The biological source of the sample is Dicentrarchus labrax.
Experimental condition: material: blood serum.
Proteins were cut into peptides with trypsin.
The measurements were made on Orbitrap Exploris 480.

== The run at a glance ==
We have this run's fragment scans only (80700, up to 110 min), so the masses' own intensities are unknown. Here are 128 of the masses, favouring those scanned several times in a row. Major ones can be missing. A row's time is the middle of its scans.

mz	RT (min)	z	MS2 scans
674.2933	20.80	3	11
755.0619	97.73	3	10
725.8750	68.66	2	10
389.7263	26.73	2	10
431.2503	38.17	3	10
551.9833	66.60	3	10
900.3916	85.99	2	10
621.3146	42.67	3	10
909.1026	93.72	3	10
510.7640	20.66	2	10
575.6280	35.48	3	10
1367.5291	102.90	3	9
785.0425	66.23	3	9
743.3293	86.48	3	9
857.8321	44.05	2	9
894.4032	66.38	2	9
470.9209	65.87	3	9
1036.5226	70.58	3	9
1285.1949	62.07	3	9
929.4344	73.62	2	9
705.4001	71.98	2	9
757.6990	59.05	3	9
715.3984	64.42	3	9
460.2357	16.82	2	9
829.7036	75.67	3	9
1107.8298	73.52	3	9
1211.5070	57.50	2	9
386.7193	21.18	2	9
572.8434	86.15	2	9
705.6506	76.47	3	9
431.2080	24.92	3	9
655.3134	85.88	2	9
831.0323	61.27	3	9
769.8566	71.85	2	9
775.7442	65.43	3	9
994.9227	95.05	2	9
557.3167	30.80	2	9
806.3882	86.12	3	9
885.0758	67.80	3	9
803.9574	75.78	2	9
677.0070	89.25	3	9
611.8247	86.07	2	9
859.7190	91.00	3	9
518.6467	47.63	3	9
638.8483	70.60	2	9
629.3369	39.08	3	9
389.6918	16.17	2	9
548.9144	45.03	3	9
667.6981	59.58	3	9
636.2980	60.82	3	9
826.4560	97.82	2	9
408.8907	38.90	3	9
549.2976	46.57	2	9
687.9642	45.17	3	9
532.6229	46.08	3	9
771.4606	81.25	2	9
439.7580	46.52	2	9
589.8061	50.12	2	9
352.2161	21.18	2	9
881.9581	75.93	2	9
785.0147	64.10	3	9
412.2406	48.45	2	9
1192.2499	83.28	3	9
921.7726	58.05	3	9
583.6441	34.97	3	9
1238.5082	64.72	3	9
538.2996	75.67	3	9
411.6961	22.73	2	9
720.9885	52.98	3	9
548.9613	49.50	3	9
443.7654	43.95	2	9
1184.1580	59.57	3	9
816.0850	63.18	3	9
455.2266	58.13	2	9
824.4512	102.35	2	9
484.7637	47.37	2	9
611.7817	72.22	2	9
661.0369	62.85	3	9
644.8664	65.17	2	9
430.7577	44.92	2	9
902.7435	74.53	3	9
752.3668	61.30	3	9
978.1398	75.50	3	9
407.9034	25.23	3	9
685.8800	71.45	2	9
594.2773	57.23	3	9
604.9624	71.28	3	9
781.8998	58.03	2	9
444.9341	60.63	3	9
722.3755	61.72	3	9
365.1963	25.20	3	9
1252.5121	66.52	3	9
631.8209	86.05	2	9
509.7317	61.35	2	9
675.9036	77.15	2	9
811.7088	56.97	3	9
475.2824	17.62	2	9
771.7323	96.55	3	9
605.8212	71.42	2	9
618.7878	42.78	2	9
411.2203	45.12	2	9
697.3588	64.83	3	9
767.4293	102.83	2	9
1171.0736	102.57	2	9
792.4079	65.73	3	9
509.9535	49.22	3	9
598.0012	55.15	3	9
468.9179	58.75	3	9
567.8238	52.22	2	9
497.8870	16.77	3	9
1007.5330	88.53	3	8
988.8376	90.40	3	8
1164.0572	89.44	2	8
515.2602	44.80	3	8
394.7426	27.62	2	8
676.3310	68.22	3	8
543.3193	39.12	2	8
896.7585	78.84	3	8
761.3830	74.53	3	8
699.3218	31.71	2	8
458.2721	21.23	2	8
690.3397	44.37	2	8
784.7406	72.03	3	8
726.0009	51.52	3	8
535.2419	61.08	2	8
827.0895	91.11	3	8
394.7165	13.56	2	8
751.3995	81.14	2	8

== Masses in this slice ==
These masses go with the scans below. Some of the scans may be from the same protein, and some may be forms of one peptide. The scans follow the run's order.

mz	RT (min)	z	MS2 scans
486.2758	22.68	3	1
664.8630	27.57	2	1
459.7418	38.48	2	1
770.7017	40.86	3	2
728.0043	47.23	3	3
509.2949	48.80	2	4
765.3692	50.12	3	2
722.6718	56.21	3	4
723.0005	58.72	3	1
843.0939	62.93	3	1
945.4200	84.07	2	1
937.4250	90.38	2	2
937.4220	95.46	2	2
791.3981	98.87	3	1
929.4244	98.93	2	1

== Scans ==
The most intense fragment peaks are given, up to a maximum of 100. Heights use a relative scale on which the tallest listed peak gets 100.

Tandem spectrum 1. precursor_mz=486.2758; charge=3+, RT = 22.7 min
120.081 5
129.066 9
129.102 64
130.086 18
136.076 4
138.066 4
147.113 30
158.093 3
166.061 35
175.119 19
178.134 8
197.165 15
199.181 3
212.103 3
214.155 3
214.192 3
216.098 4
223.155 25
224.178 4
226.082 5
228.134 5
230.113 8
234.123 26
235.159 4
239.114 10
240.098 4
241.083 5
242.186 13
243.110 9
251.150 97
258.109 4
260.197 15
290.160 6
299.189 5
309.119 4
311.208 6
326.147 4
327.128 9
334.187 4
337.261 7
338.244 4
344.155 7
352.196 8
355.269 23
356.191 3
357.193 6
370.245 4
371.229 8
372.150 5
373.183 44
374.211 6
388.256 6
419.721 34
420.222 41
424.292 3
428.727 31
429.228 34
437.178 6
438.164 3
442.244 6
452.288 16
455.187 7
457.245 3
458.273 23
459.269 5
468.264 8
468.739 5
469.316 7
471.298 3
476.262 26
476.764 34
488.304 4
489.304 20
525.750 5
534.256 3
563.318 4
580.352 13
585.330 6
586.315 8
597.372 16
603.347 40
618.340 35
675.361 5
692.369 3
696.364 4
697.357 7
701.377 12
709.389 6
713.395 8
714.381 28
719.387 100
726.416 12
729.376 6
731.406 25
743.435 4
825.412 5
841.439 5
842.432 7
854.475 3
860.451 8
Potential peptides:
* KLLNQEQNTQIK	secure
Source protein: Vitellogenin domain-containing protein (pum2, A0A8C4GTF6)
Assignments: 129.102 -> y(1)-H2O, 130.086 -> y(1)-NH3, 147.113 -> y(1), 214.192 -> a(2), 224.178 -> b(2)-H2O, 235.159 -> b(4)++, 242.186 -> b(2), 260.197 -> y(2), 299.189 -> b(5)++, 326.147 -> int. QNT-H2O, 337.261 -> b(3)-H2O, 338.244 -> b(3)-NH3, 344.155 -> int. QNT, 355.269 -> b(3), 356.191 -> int. LNQ, 370.245 -> y(3)-H2O, 371.229 -> y(3)-NH3, 372.150 -> int. NQE, 388.256 -> y(3), 452.288 -> b(4)-NH3, 469.316 -> b(4), 471.298 -> y(4)-H2O, 489.304 -> y(4), 580.352 -> b(5)-NH3, 585.330 -> y(5)-H2O, 586.315 -> y(5)-NH3, 597.372 -> b(5), 603.347 -> y(5), 709.389 -> b(6)-NH3, 713.395 -> y(6)-H2O, 714.381 -> y(6)-NH3, 726.416 -> b(6), 731.406 -> y(6), 842.432 -> y(7)-H2O, 854.475 -> b(7), 860.451 -> y(7)

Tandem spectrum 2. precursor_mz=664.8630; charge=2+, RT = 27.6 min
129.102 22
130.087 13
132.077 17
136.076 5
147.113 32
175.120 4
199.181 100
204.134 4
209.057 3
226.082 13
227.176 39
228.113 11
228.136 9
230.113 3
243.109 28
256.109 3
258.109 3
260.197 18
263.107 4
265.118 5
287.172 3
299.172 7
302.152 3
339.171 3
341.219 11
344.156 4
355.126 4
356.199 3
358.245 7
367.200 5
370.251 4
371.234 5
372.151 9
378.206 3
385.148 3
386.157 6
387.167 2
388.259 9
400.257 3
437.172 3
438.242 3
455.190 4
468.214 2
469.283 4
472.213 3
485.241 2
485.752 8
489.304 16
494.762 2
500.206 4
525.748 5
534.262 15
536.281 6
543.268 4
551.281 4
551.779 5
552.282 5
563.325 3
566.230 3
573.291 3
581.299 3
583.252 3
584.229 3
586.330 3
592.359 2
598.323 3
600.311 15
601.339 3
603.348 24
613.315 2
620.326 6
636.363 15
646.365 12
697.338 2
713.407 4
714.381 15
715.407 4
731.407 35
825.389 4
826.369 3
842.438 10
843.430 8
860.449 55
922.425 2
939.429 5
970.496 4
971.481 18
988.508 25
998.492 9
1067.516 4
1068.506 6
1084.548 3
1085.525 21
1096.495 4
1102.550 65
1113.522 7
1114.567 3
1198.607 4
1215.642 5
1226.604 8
Relative to scan 1, this peptide measures about 128.09 Da lighter. Recurring here: that scan's y(1), y(2), y(3), y(4), y(5), y(6) and y(7). Moved by the same mass: that scan's b(3) to 227.176 (b(2) here), b(4) to 341.219 (b(3) here), b(5) to 469.283 (b(4) here), b(6) to 598.323 (b(5) here).
Potential peptides:
* LLNQEQNTQIK	secure
Source protein: Vitellogenin domain-containing protein (pum2, A0A8C4GTF6)
Assignments: 129.102 -> y(1)-H2O, 130.087 -> y(1)-NH3, 147.113 -> y(1), 199.181 -> a(2), 227.176 -> b(2), 228.136 -> int. LN, 230.113 -> int. TQ, 243.109 -> int. NQ, 258.109 -> int. QE, 260.197 -> y(2), 341.219 -> b(3), 344.156 -> int. QNT, 371.234 -> y(3)-NH3, 372.151 -> int. NQE, 388.259 -> y(3), 469.283 -> b(4), 472.213 -> int. QNTQ, 485.752 -> y(8)-H2O++, 489.304 -> y(4), 494.762 -> y(8)++, 543.268 -> y(9)-NH3++, 551.779 -> y(9)++, 552.282 -> y(9)++ iso1, 581.299 -> b(5)-NH3, 598.323 -> b(5), 603.348 -> y(5), 714.381 -> y(6)-NH3, 731.407 -> y(6), 842.438 -> y(7)-H2O, 843.430 -> y(7)-NH3, 860.449 -> y(7), 970.496 -> y(8)-H2O, 971.481 -> y(8)-NH3, 988.508 -> y(8), 1084.548 -> y(9)-H2O, 1085.525 -> y(9)-NH3, 1102.550 -> y(9), 1198.607 -> y(10)-NH3, 1215.642 -> y(10)

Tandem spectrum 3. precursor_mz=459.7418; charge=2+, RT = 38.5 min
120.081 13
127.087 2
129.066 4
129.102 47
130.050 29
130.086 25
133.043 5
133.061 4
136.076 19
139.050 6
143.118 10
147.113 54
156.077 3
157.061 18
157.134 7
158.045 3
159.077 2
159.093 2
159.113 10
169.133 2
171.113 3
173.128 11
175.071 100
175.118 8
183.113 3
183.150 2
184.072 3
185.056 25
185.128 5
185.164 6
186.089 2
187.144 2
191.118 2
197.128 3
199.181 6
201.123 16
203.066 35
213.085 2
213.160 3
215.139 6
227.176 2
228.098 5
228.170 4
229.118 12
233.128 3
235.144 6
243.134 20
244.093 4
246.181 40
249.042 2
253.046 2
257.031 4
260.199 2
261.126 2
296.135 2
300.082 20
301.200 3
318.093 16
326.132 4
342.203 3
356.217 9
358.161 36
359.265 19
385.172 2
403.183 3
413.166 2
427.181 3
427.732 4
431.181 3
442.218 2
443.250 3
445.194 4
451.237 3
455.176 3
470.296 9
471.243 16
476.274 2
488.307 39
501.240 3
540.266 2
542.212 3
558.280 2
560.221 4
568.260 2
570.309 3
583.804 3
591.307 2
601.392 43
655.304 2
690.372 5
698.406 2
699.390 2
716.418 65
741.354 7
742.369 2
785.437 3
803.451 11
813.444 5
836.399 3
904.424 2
Potential peptides:
* DSDIEIVK	secure
Source protein: Vitellogenin domain-containing protein (pum2, A0A8C4GTF6)
Assignments: 129.102 -> y(1)-H2O, 130.086 -> y(1)-NH3, 147.113 -> y(1), 175.071 -> a(2), 185.056 -> b(2)-H2O, 185.164 -> int. IV-CO, 201.123 -> int. DI-CO, 203.066 -> b(2), 213.160 -> int. IV, 215.139 -> int. IE-CO, 228.170 -> y(2)-H2O, 229.118 -> int. DI, 243.134 -> int. IE, 246.181 -> y(2), 300.082 -> b(3)-H2O, 301.200 -> y(5)++, 318.093 -> b(3), 342.203 -> int. EIV, 356.217 -> int. IEI, 358.161 -> int. DIE, 359.265 -> y(3), 403.183 -> a(4), 413.166 -> b(4)-H2O, 431.181 -> b(4), 445.194 -> int. SDIE, 470.296 -> y(4)-H2O, 471.243 -> int. DIEI, 488.307 -> y(4), 542.212 -> b(5)-H2O, 560.221 -> b(5), 601.392 -> y(5), 698.406 -> y(6)-H2O, 699.390 -> y(6)-NH3, 716.418 -> y(6), 785.437 -> y(7)-H2O, 803.451 -> y(7)

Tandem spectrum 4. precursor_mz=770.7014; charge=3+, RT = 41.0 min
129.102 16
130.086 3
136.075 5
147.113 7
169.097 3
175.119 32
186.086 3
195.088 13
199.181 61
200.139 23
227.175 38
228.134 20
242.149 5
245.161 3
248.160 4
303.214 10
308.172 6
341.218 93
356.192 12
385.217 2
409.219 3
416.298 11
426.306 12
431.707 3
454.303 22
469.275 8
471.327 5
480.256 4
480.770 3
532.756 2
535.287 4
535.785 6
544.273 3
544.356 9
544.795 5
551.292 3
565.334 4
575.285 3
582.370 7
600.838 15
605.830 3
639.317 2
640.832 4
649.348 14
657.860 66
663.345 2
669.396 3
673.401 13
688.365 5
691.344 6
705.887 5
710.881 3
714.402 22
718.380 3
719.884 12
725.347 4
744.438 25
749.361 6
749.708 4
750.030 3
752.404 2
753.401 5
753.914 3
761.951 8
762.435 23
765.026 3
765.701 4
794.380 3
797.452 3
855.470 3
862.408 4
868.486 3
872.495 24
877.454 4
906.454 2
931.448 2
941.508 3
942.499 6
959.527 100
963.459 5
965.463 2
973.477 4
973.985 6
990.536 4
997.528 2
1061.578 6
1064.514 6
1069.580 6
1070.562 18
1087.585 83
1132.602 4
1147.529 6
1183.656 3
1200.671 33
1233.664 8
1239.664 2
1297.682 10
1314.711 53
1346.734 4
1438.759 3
Potential peptides:
* KIM(+15.99)DALQDTDVTTHNDFTTK	probable
Source protein: Vitellogenin domain-containing protein (pum2, A0A8C4GTF6)
Assignments: 129.102 -> y(1)-H2O, 130.086 -> y(1)-NH3, 147.113 -> y(1), 248.160 -> y(2), 431.707 -> y(7)++, 532.756 -> y(9)++, 575.285 -> b(5), 688.365 -> b(6), 725.347 -> y(6), 765.026 -> precursor-NH3+++, 862.408 -> y(7), 931.448 -> b(8), 963.459 -> y(8), 1064.514 -> y(9), 1147.529 -> b(10)

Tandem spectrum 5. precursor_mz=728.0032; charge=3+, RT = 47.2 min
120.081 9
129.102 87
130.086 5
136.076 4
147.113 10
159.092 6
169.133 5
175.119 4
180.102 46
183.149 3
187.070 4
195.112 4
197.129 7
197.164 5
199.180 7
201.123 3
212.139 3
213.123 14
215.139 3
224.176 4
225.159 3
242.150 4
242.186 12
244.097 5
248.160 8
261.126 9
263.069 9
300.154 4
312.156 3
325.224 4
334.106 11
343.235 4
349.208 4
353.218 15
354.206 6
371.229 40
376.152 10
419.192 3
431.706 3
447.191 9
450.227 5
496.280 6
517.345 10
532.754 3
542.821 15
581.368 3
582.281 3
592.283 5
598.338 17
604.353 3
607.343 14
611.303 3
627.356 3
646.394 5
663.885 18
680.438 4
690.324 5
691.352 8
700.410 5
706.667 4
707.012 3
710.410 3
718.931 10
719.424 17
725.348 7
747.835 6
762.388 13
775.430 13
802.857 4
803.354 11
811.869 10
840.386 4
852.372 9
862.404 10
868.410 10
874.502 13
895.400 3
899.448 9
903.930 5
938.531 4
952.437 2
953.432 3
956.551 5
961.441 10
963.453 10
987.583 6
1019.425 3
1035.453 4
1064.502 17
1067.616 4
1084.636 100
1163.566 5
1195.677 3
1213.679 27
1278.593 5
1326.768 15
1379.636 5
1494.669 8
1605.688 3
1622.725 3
Compared with scan 4, this peptide measures about 128.09 Da lighter. Shared peaks include scan 4's y(1), y(2), y(6), y(7), y(7)++, y(8), y(9) and y(9)++. Shifted by that mass: scan 4's b(5) to 447.191 (b(4) here), b(8) to 803.354 (b(7) here), b(10) to 1019.425 (b(9) here).
Potential peptides:
* IM(+15.99)DALQDTDVTTHNDFTTK	secure
Source protein: Vitellogenin domain-containing protein (pum2, A0A8C4GTF6)
Assignments: 120.081 -> immonium F, 129.102 -> y(1)-H2O, 130.086 -> y(1)-NH3, 147.113 -> y(1), 197.129 -> b(2)-CH4SO, 248.160 -> y(2), 261.126 -> b(2), 300.154 -> int. DAL, 312.156 -> b(3)-CH4SO, 334.106 -> int. M(+15.99)DA, 349.208 -> y(3), 376.152 -> b(3), 419.192 -> a(4), 431.706 -> y(7)++, 447.191 -> b(4), 496.280 -> y(4), 532.754 -> y(9)++, 582.281 -> y(10)++, 611.303 -> y(5), 690.324 -> y(12)++, 706.667 -> precursor-CH4SO+++, 725.348 -> y(6), 747.835 -> y(13)++, 802.857 -> y(14)-H2O++, 803.354 -> b(7), 811.869 -> y(14)++, 862.404 -> y(7), 868.410 -> y(15)++, 903.930 -> y(16)++, 952.437 -> y(17)-H2O++, 961.441 -> y(17)++, 963.453 -> y(8), 1019.425 -> b(9), 1064.502 -> y(9), 1163.566 -> y(10), 1278.593 -> y(11), 1379.636 -> y(12), 1494.669 -> y(13), 1605.688 -> y(14)-NH3, 1622.725 -> y(14)

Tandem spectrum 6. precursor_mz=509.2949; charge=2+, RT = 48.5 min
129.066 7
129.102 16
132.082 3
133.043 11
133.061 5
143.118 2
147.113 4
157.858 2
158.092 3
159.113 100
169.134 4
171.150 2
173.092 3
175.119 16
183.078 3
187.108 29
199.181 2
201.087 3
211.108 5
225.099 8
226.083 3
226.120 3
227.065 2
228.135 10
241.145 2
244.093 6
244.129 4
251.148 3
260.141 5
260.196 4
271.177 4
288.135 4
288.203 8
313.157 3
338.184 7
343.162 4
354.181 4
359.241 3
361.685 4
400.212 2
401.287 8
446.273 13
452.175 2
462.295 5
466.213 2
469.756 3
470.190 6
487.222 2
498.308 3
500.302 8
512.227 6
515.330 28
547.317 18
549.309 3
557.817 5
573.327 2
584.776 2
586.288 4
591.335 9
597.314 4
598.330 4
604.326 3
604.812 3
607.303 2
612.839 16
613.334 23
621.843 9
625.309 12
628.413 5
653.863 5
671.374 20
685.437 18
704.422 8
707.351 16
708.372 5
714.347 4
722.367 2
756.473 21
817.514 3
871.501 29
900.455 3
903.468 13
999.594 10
Potential peptides:
* EALLETTLK	probable
Source protein: Vitellogenin domain-containing protein (pum2, A0A8C4GTF6)
Assignments: 129.102 -> y(1)-H2O, 147.113 -> y(1), 173.092 -> a(2), 183.078 -> b(2)-H2O, 201.087 -> b(2), 260.196 -> y(2), 462.295 -> y(4), 573.327 -> y(5)-H2O, 591.335 -> y(5), 704.422 -> y(6), 817.514 -> y(7)
Likely interfering peptide: TWSHLPVC(+57.02)TSALR (3+), giving 175.119 -> y(1), 288.135 -> b(2), 288.203 -> y(2), 359.241 -> y(3), 446.273 -> y(4), 512.227 -> b(4), 547.317 -> y(5), 625.309 -> b(5), 707.351 -> y(6), 722.367 -> b(6)

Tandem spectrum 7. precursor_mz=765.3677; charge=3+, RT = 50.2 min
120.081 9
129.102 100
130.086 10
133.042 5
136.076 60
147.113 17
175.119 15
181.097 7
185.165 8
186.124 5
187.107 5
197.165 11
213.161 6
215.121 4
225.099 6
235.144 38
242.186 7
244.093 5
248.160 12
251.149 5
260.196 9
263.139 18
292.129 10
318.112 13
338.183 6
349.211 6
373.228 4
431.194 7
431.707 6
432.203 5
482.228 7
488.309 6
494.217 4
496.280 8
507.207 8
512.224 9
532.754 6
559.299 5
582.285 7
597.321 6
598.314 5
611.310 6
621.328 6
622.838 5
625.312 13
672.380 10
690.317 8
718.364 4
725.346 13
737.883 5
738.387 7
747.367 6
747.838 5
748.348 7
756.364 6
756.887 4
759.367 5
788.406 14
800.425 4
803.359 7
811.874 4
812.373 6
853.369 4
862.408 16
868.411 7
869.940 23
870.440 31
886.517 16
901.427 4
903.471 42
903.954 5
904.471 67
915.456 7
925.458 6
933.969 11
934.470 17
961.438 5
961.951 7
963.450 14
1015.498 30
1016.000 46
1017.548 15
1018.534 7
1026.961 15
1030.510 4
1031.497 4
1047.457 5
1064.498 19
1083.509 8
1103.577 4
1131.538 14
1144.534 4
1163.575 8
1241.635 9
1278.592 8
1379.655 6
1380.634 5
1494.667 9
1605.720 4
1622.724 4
Relative to scan 4, this peptide measures about 16.00 Da lighter. Shared peaks include scan 4's y(1), y(2), y(6), y(7), y(7)++, y(8), y(9) and y(9)++. Moved by the same mass: scan 4's b(6) to 672.380, b(8) to 915.456, b(10) to 1131.538.
Potential peptides:
* KIMDALQDTDVTTHNDFTTK	secure
Source protein: Vitellogenin domain-containing protein (pum2, A0A8C4GTF6)
Assignments: 120.081 -> immonium F, 129.102 -> y(1)-H2O, 130.086 -> y(1)-NH3, 147.113 -> y(1), 242.186 -> b(2), 248.160 -> y(2), 318.112 -> int. MDA, 349.211 -> y(3), 373.228 -> b(3), 431.194 -> int. IMDA, 431.707 -> y(7)++, 482.228 -> y(8)++, 496.280 -> y(4), 532.754 -> y(9)++, 559.299 -> b(5), 582.285 -> y(10)++, 611.310 -> y(5), 672.380 -> b(6), 690.317 -> y(12)++, 725.346 -> y(6), 747.838 -> y(13)++, 759.367 -> precursor-H2O+++, 800.425 -> b(7), 803.359 -> y(14)-NH3++, 811.874 -> y(14)++, 812.373 -> y(14)++ iso1, 862.408 -> y(7), 868.411 -> y(15)++, 915.456 -> b(8), 961.438 -> y(17)++, 963.450 -> y(8), 1026.961 -> y(18)++, 1047.457 -> y(9)-NH3, 1064.498 -> y(9), 1083.509 -> y(19)++, 1131.538 -> b(10), 1163.575 -> y(10), 1278.592 -> y(11), 1379.655 -> y(12), 1494.667 -> y(13), 1605.720 -> y(14)-NH3, 1622.724 -> y(14)

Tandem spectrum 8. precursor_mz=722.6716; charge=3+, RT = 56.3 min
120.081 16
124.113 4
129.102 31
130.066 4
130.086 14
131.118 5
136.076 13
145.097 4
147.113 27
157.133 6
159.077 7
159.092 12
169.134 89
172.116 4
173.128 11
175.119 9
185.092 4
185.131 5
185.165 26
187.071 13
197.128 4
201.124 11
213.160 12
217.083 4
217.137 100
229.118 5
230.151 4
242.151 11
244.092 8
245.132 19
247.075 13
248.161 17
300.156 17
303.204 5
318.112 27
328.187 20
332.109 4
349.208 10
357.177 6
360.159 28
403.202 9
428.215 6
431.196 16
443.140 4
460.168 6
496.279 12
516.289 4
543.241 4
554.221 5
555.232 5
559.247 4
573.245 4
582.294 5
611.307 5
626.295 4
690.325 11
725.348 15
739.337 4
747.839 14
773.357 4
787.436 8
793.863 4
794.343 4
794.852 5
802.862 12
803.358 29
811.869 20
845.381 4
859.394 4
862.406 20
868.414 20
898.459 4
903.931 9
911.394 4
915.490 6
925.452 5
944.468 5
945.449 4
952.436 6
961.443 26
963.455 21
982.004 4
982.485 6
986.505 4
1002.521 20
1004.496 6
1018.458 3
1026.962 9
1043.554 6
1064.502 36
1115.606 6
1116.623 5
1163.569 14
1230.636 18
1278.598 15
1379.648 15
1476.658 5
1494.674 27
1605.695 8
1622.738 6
Compared with scan 5, this peptide measures about 15.99 Da lighter. Recurring here: that scan's y(12)++, y(13), y(13)++, y(14), y(14)++, y(15)++, y(16)++ and y(17)++. Shifted by that mass: scan 5's b(2) to 245.132, b(3) to 360.159, b(4) to 431.196.
Potential peptides:
* IMDALQDTDVTTHNDFTTK	secure
Source protein: Vitellogenin domain-containing protein (pum2, A0A8C4GTF6)
Assignments: 120.081 -> immonium F, 129.102 -> y(1)-H2O, 130.086 -> y(1)-NH3, 147.113 -> y(1), 159.077 -> int. DA-CO, 173.128 -> int. VT-CO, 187.071 -> int. DA, 201.124 -> int. VT, 217.083 -> int. DT, 217.137 -> a(2), 230.151 -> y(2)-H2O, 242.151 -> int. LQ, 244.092 -> int. QD, 245.132 -> b(2), 247.075 -> int. MD, 248.161 -> y(2), 300.156 -> int. DAL, 318.112 -> int. MDA, 332.109 -> int. DTD, 349.208 -> y(3), 357.177 -> int. LQD, 360.159 -> b(3), 403.202 -> a(4), 428.215 -> int. DALQ, 431.196 -> b(4), 460.168 -> int. QDTD, 496.279 -> y(4), 582.294 -> y(10)++, 611.307 -> y(5), 690.325 -> y(12)++, 725.348 -> y(6), 747.839 -> y(13)++, 802.862 -> y(14)-H2O++, 803.358 -> y(14)-NH3++, 811.869 -> y(14)++, 845.381 -> y(7)-NH3, 862.406 -> y(7), 868.414 -> y(15)++, 903.931 -> y(16)++, 945.449 -> y(8)-H2O, 952.436 -> y(17)-H2O++, 961.443 -> y(17)++, 963.455 -> y(8), 1018.458 -> y(18)-NH3++, 1026.962 -> y(18)++, 1064.502 -> y(9), 1163.569 -> y(10), 1278.598 -> y(11), 1379.648 -> y(12), 1476.658 -> y(13)-H2O, 1494.674 -> y(13), 1605.695 -> y(14)-NH3, 1622.738 -> y(14)

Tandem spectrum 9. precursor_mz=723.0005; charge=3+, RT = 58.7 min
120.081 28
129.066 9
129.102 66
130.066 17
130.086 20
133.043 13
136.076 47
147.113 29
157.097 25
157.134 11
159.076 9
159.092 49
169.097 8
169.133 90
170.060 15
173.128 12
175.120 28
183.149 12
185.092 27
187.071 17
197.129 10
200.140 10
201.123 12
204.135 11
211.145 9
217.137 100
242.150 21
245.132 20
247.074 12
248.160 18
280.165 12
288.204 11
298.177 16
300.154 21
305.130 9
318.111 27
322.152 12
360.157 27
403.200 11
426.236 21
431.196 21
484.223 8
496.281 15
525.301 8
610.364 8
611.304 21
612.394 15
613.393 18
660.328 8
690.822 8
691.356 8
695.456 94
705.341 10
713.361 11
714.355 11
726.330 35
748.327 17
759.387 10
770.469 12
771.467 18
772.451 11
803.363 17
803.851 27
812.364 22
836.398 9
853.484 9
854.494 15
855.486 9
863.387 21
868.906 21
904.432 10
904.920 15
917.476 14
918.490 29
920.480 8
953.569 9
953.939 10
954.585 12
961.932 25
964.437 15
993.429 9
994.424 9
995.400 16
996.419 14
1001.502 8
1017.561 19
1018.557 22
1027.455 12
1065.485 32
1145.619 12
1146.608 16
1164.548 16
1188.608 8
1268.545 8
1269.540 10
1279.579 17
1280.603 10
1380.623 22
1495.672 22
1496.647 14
Against scan 8, this peptide measures about 0.99 Da heavier. Shared peaks include scan 8's b(2), b(3), b(4), y(1), y(2), y(4) and y(5). Shifted by that mass: scan 8's y(6) to 726.330, y(7) to 863.387, y(8) to 964.437, y(9) to 1065.485, y(10) to 1164.548.
Potential peptides:
* IMDALQDTDVTTHN(+0.98)DFTTK	secure
Source protein: Vitellogenin domain-containing protein (pum2, A0A8C4GTF6)
Assignments: 120.081 -> immonium F, 129.102 -> y(1)-H2O, 130.086 -> y(1)-NH3, 147.113 -> y(1), 217.137 -> a(2), 245.132 -> b(2), 248.160 -> y(2), 300.154 -> int. DAL, 318.111 -> int. MDA, 360.157 -> b(3), 403.200 -> a(4), 431.196 -> b(4), 496.281 -> y(4), 611.304 -> y(5), 690.822 -> y(12)++, 726.330 -> y(6), 748.327 -> y(13)++, 803.363 -> y(14)-H2O++, 803.851 -> y(14)-NH3++, 812.364 -> y(14)++, 863.387 -> y(7), 868.906 -> y(15)++, 904.432 -> y(16)++, 961.932 -> y(17)++, 964.437 -> y(8), 1027.455 -> y(18)++, 1065.485 -> y(9), 1164.548 -> y(10), 1279.579 -> y(11), 1380.623 -> y(12), 1495.672 -> y(13)

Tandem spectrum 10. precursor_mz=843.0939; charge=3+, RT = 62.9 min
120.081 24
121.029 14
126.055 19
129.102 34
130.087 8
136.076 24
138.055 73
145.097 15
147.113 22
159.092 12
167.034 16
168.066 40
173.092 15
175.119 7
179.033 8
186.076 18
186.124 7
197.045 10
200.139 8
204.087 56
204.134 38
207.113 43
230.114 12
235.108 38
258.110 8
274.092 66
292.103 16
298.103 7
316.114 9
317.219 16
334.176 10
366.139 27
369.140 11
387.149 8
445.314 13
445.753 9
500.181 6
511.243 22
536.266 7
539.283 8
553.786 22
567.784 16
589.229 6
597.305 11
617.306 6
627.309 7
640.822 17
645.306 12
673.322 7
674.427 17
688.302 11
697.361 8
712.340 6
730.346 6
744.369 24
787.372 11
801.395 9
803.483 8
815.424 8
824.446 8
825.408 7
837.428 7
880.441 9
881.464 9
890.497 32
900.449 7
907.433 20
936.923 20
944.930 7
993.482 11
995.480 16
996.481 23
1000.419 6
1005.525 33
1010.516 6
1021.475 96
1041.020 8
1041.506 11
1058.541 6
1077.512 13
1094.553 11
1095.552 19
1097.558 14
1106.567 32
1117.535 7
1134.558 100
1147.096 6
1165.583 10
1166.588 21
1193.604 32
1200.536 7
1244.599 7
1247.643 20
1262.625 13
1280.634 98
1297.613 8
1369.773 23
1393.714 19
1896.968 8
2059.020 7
Potential peptides:
* SFVSSHVYNIISSTDSETQKLGK	secure
Source protein: Vitellogenin domain-containing protein (pum2, A0A8C4GTF6)
Assignments: 120.081 -> immonium F, 129.102 -> y(1)-H2O, 130.087 -> y(1)-NH3, 136.076 -> immonium Y, 147.113 -> y(1), 186.124 -> y(2)-H2O, 204.134 -> y(2), 207.113 -> a(2), 230.114 -> int. TQ, 235.108 -> b(2), 317.219 -> y(3), 334.176 -> b(3), 445.314 -> y(4), 445.753 -> y(8)++, 511.243 -> b(9)++, 553.786 -> y(10)++, 567.784 -> b(10)++, 597.305 -> y(11)++, 617.306 -> a(6), 640.822 -> y(12)++, 645.306 -> b(6), 674.427 -> y(6), 697.361 -> y(13)++, 744.369 -> b(7), 837.428 -> precursor-NH3+++, 890.497 -> y(8), 907.433 -> b(8), 993.482 -> a(9), 1005.525 -> y(9), 1010.516 -> y(18)++, 1021.475 -> b(9), 1097.558 -> y(20)++, 1106.567 -> y(10), 1117.535 -> b(10)-NH3, 1134.558 -> b(10), 1147.096 -> y(21)++, 1193.604 -> y(11), 1247.643 -> b(11), 1262.625 -> y(12)-H2O, 1280.634 -> y(12), 1393.714 -> y(13)
Likely interfering peptide: EADAMAVDGGQVYTAGK (2+), giving 316.114 -> b(3), 387.149 -> b(4), 539.283 -> y(5), 589.229 -> b(6), 688.302 -> b(7), 995.480 -> y(10), 1094.553 -> y(11), 1165.583 -> y(12)

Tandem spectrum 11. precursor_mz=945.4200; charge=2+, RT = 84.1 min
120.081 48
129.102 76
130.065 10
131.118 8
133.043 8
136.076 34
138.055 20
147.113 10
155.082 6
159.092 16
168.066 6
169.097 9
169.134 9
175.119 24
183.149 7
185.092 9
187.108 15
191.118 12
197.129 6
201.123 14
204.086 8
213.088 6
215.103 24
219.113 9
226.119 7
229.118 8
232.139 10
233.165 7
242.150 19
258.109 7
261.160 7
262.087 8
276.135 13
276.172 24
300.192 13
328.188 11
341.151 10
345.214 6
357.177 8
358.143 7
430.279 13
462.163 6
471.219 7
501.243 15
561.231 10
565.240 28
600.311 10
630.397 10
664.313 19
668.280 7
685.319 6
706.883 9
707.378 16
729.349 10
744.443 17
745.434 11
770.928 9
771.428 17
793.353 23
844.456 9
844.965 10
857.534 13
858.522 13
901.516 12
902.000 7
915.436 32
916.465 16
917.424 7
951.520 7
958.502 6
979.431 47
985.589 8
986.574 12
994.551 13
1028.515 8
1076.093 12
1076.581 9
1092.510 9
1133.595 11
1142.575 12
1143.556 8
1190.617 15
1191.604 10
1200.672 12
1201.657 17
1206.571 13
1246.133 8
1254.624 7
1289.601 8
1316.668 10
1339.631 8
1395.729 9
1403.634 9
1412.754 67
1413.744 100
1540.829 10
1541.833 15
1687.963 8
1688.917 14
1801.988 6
Potential peptides:
* AFGFNM(+15.99)NIWEVGM(+15.99)EGR	secure
Source protein: Vitellogenin domain-containing protein (pum2, A0A8C4GTF6)
Assignments: 120.081 -> immonium F, 159.092 -> immonium W, 175.119 -> y(1), 191.118 -> a(2), 219.113 -> b(2), 232.139 -> y(2), 276.135 -> b(3), 501.243 -> y(5)-CH4SO, 565.240 -> y(5), 600.311 -> y(6)-CH4SO, 664.313 -> y(6), 729.349 -> y(7)-CH4SO, 793.353 -> y(7), 915.436 -> y(8)-CH4SO, 979.431 -> y(8), 1028.515 -> y(9)-CH4SO, 1092.510 -> y(9), 1289.601 -> y(11)-CH4SO, 1403.634 -> y(12)-CH4SO
Likely interfering peptide: VDLQNDYSVIFKPDSQQINTVALAR (3+), giving 215.103 -> b(2), 328.188 -> b(3), 430.279 -> y(4), 630.397 -> y(6), 685.319 -> b(6), 1200.672 -> y(11), 1412.754 -> y(13)

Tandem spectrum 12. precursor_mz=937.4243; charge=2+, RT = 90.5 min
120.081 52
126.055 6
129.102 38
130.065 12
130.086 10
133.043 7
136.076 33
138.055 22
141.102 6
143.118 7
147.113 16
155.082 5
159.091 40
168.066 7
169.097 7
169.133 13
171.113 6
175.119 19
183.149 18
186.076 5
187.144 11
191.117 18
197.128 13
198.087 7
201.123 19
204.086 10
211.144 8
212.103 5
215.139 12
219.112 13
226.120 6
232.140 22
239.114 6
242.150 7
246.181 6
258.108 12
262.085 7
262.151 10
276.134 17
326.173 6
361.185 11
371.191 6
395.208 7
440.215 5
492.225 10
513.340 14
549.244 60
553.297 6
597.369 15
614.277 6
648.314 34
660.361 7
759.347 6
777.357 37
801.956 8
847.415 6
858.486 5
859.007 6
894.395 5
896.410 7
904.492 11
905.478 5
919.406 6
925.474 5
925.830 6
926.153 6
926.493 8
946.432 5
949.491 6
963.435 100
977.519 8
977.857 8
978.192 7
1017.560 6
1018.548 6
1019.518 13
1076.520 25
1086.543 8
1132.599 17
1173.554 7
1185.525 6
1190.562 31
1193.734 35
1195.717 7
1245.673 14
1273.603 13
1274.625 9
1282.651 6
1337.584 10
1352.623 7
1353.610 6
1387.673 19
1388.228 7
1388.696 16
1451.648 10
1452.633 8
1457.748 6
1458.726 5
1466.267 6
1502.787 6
Relative to scan 11, the neutral mass is about 15.99 Da lighter. Shared peaks include that scan's b(2), b(3), y(1) and y(2). Shifted by that mass: scan 11's y(5) to 549.244, y(6) to 648.314, y(7) to 777.357, y(8) to 963.435, y(9) to 1076.520.
Potential peptides:
* AFGFNM(+15.99)NIWEVGMEGR	secure
Source protein: Vitellogenin domain-containing protein (pum2, A0A8C4GTF6)
Assignments: 120.081 -> immonium F, 159.091 -> immonium W, 175.119 -> y(1), 191.117 -> a(2), 219.112 -> b(2), 232.140 -> y(2), 262.085 -> int. NM(+15.99), 276.134 -> b(3), 361.185 -> y(3), 492.225 -> y(4), 549.244 -> y(5), 648.314 -> y(6), 759.347 -> y(7)-H2O, 777.357 -> y(7), 847.415 -> b(8)-CH4SO, 963.435 -> y(8), 1076.520 -> y(9), 1190.562 -> y(10), 1273.603 -> y(11)-CH4SO, 1451.648 -> y(12)

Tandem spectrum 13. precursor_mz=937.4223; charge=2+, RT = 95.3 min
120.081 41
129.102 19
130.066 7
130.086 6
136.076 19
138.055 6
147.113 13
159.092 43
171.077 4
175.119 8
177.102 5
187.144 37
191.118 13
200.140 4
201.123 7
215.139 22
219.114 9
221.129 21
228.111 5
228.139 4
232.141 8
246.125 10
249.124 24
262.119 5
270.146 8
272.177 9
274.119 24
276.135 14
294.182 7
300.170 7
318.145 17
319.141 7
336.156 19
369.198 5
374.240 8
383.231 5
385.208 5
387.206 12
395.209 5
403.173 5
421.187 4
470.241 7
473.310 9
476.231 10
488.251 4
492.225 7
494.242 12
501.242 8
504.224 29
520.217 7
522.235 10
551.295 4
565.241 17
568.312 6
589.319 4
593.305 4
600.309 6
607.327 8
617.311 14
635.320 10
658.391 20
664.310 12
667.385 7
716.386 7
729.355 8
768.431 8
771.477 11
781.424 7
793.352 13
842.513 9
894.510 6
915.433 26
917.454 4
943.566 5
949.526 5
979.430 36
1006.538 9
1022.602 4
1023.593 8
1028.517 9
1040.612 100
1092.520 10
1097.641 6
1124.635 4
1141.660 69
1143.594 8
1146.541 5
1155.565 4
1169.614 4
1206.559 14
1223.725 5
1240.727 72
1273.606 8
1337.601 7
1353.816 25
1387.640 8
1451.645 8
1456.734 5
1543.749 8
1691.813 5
The same precursor as scan 12, but 5 min later. A modification may sit on another residue here, which would move the fragments between the two sites. Shared peaks include that scan's b(2), b(3), y(1), y(2) and y(12).
Potential peptides:
* AFGFNMNIWEVGM(+15.99)EGR	secure
Source protein: Vitellogenin domain-containing protein (pum2, A0A8C4GTF6)
Assignments: 120.081 -> immonium F, 159.092 -> immonium W, 175.119 -> y(1), 191.118 -> a(2), 219.114 -> b(2), 232.141 -> y(2), 276.135 -> b(3), 319.141 -> int. GFN, 501.242 -> y(5)-CH4SO, 520.217 -> b(5)-NH3, 565.241 -> y(5), 600.309 -> y(6)-CH4SO, 664.310 -> y(6), 729.355 -> y(7)-CH4SO, 793.352 -> y(7), 915.433 -> y(8)-CH4SO, 979.430 -> y(8), 1028.517 -> y(9)-CH4SO, 1092.520 -> y(9), 1206.559 -> y(10), 1273.606 -> y(11)-CH4SO, 1337.601 -> y(11), 1387.640 -> y(12)-CH4SO, 1451.645 -> y(12)
Likely interfering peptide: TFSWIVTPTALGQVNLK (2+), giving 147.113 -> y(1), 249.124 -> b(2), 336.156 -> b(3), 374.240 -> y(3), 473.310 -> y(4), 522.235 -> b(4), 635.320 -> b(5), 658.391 -> y(6), 771.477 -> y(7), 842.513 -> y(8), 1040.612 -> y(10), 1141.660 -> y(11), 1240.727 -> y(12), 1353.816 -> y(13)

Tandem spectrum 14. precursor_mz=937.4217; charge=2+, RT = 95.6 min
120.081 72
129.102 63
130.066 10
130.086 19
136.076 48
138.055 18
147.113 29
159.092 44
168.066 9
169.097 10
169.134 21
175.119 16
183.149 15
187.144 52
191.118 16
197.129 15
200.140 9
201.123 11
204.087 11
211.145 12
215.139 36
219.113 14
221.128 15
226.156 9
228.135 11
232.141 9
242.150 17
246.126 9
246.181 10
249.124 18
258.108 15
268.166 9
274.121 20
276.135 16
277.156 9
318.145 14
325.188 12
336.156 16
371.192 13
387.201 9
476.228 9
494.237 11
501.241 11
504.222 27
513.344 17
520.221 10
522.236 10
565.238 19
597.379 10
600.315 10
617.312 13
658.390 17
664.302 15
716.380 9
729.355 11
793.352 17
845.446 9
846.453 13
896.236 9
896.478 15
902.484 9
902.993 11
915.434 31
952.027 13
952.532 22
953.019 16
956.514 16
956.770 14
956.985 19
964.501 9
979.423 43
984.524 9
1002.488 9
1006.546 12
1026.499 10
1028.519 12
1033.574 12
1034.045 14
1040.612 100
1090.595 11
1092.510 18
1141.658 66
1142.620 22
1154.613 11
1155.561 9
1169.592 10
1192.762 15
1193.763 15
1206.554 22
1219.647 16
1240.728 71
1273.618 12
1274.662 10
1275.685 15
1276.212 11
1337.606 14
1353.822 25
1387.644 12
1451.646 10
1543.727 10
The same precursor as scan 13 and at about the same time. Recurring here: scan 13's y(5), y(6), y(7), y(8), y(9), y(10), y(11) and y(12).
Potential peptides:
* AFGFNMNIWEVGM(+15.99)EGR	secure
Source protein: Vitellogenin domain-containing protein (pum2, A0A8C4GTF6)
Assignments: 120.081 -> immonium F, 159.092 -> immonium W, 175.119 -> y(1), 191.118 -> a(2), 219.113 -> b(2), 232.141 -> y(2), 276.135 -> b(3), 501.241 -> y(5)-CH4SO, 520.221 -> b(5)-NH3, 565.238 -> y(5), 664.302 -> y(6), 729.355 -> y(7)-CH4SO, 793.352 -> y(7), 915.434 -> y(8)-CH4SO, 979.423 -> y(8), 1028.519 -> y(9)-CH4SO, 1092.510 -> y(9), 1206.554 -> y(10), 1337.606 -> y(11), 1387.644 -> y(12)-CH4SO, 1451.646 -> y(12)
Likely interfering peptide: TFSWIVTPTALGQVNLK (2+), giving 147.113 -> y(1), 249.124 -> b(2), 336.156 -> b(3), 522.236 -> b(4), 658.390 -> y(6), 1040.612 -> y(10), 1141.658 -> y(11), 1240.728 -> y(12)

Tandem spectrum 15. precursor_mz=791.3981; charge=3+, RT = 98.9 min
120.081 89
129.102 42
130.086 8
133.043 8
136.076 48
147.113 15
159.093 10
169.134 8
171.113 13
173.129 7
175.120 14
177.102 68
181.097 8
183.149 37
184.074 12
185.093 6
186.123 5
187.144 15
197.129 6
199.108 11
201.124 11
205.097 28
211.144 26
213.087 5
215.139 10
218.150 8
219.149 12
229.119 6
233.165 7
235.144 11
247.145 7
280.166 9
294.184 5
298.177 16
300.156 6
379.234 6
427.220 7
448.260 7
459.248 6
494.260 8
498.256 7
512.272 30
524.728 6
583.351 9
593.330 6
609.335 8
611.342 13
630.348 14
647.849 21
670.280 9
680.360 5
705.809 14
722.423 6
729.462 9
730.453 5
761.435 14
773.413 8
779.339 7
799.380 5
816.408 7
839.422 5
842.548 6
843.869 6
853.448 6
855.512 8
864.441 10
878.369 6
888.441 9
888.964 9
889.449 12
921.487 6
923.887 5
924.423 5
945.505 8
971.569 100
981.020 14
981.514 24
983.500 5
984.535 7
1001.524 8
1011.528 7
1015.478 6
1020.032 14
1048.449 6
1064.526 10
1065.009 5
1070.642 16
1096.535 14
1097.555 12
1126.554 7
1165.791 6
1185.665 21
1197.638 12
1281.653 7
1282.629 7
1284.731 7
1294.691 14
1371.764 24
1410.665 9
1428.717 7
Potential peptides:
* GFEPTIDALFGKN(+0.98)GFFPDTVAK	probable
Source protein: Vitellogenin domain-containing protein (pum2, A0A8C4GTF6)
Assignments: 120.081 -> immonium F, 129.102 -> y(1)-H2O, 130.086 -> y(1)-NH3, 147.113 -> y(1), 177.102 -> a(2), 201.124 -> y(2)-NH3, 205.097 -> b(2), 218.150 -> y(2), 300.156 -> int. IDA, 427.220 -> int. PTID, 498.256 -> int. PTIDA, 611.342 -> int. PTIDAL, 630.348 -> y(6), 680.360 -> y(19)+++, 864.441 -> y(16)++, 981.514 -> y(9), 1011.528 -> y(19)-NH3++, 1020.032 -> y(19)++, 1096.535 -> y(10), 1281.653 -> y(12), 1428.717 -> y(13)

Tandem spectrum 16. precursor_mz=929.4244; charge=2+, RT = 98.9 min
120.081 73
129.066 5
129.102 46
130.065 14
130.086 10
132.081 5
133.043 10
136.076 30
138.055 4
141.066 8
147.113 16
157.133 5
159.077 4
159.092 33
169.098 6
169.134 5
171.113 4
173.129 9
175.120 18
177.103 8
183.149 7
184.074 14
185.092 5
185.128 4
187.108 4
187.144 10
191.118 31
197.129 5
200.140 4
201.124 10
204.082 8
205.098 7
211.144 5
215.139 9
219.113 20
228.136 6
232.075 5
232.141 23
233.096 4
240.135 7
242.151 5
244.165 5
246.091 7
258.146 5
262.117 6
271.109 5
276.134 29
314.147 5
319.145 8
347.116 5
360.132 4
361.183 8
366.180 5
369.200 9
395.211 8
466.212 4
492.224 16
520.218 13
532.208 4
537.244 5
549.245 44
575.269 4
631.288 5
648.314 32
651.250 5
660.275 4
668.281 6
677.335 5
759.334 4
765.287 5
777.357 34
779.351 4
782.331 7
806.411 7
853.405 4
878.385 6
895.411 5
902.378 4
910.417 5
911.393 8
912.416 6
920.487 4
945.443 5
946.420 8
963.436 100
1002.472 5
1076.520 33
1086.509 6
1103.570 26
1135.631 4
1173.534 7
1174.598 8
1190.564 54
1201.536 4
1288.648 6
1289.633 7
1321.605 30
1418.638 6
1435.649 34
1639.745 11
Compared with scan 14, this peptide measures about 15.99 Da lighter. The peaks in common include scan 14's b(2), b(3), y(1) and y(2). Shifted by that mass: that scan's y(5) to 549.245, y(6) to 648.314, y(7) to 777.357, y(8) to 963.436, y(9) to 1076.520.
Potential peptides:
* AFGFNMNIWEVGMEGR	secure
Source protein: Vitellogenin domain-containing protein (pum2, A0A8C4GTF6)
Assignments: 120.081 -> immonium F, 159.092 -> immonium W, 175.120 -> y(1), 177.103 -> int. FG-CO, 191.118 -> a(2), 200.140 -> int. NI-CO, 205.098 -> int. FG, 219.113 -> b(2), 228.136 -> int. NI, 232.141 -> y(2), 246.091 -> int. NM, 262.117 -> int. FN, 276.134 -> b(3), 360.132 -> int. NMN, 361.183 -> y(3), 466.212 -> int. FGFN, 492.224 -> y(4), 520.218 -> b(5)-NH3, 537.244 -> b(5), 549.245 -> y(5), 631.288 -> y(6)-NH3, 648.314 -> y(6), 668.281 -> b(6), 777.357 -> y(7), 782.331 -> b(7), 878.385 -> b(8)-NH3, 895.411 -> b(8), 963.436 -> y(8), 1076.520 -> y(9), 1173.534 -> y(10)-NH3, 1190.564 -> y(10), 1321.605 -> y(11), 1435.649 -> y(12), 1639.745 -> y(14)

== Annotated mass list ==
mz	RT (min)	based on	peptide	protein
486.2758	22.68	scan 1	KLLNQEQNTQIK	pum2
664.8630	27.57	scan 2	LLNQEQNTQIK	pum2
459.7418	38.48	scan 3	DSDIEIVK	pum2
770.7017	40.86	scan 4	KIM(+15.99)DALQDTDVTTHNDFTTK	pum2
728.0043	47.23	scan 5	IM(+15.99)DALQDTDVTTHNDFTTK	pum2
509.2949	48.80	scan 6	EALLETTLK	pum2
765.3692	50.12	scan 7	KIMDALQDTDVTTHNDFTTK	pum2
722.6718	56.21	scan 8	IMDALQDTDVTTHNDFTTK	pum2
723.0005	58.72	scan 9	IMDALQDTDVTTHN(+0.98)DFTTK	pum2
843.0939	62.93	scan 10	SFVSSHVYNIISSTDSETQKLGK	pum2
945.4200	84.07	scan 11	AFGFNM(+15.99)NIWEVGM(+15.99)EGR	pum2
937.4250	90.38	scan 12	AFGFNM(+15.99)NIWEVGMEGR	pum2
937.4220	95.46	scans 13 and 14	AFGFNMNIWEVGM(+15.99)EGR	pum2
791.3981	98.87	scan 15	GFEPTIDALFGKN(+0.98)GFFPDTVAK	pum2
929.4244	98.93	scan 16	AFGFNMNIWEVGMEGR	pum2

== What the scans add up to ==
- Scans 1, 2, 3, 4, 5, 6, 7, 8, 9, 10, 11, 12, 13, 14, 15 and 16: 9 peptides of Vitellogenin domain-containing protein (pum2, A0A8C4GTF6). These scans cover residues 538-600 and 632-678 of its 3268 residues.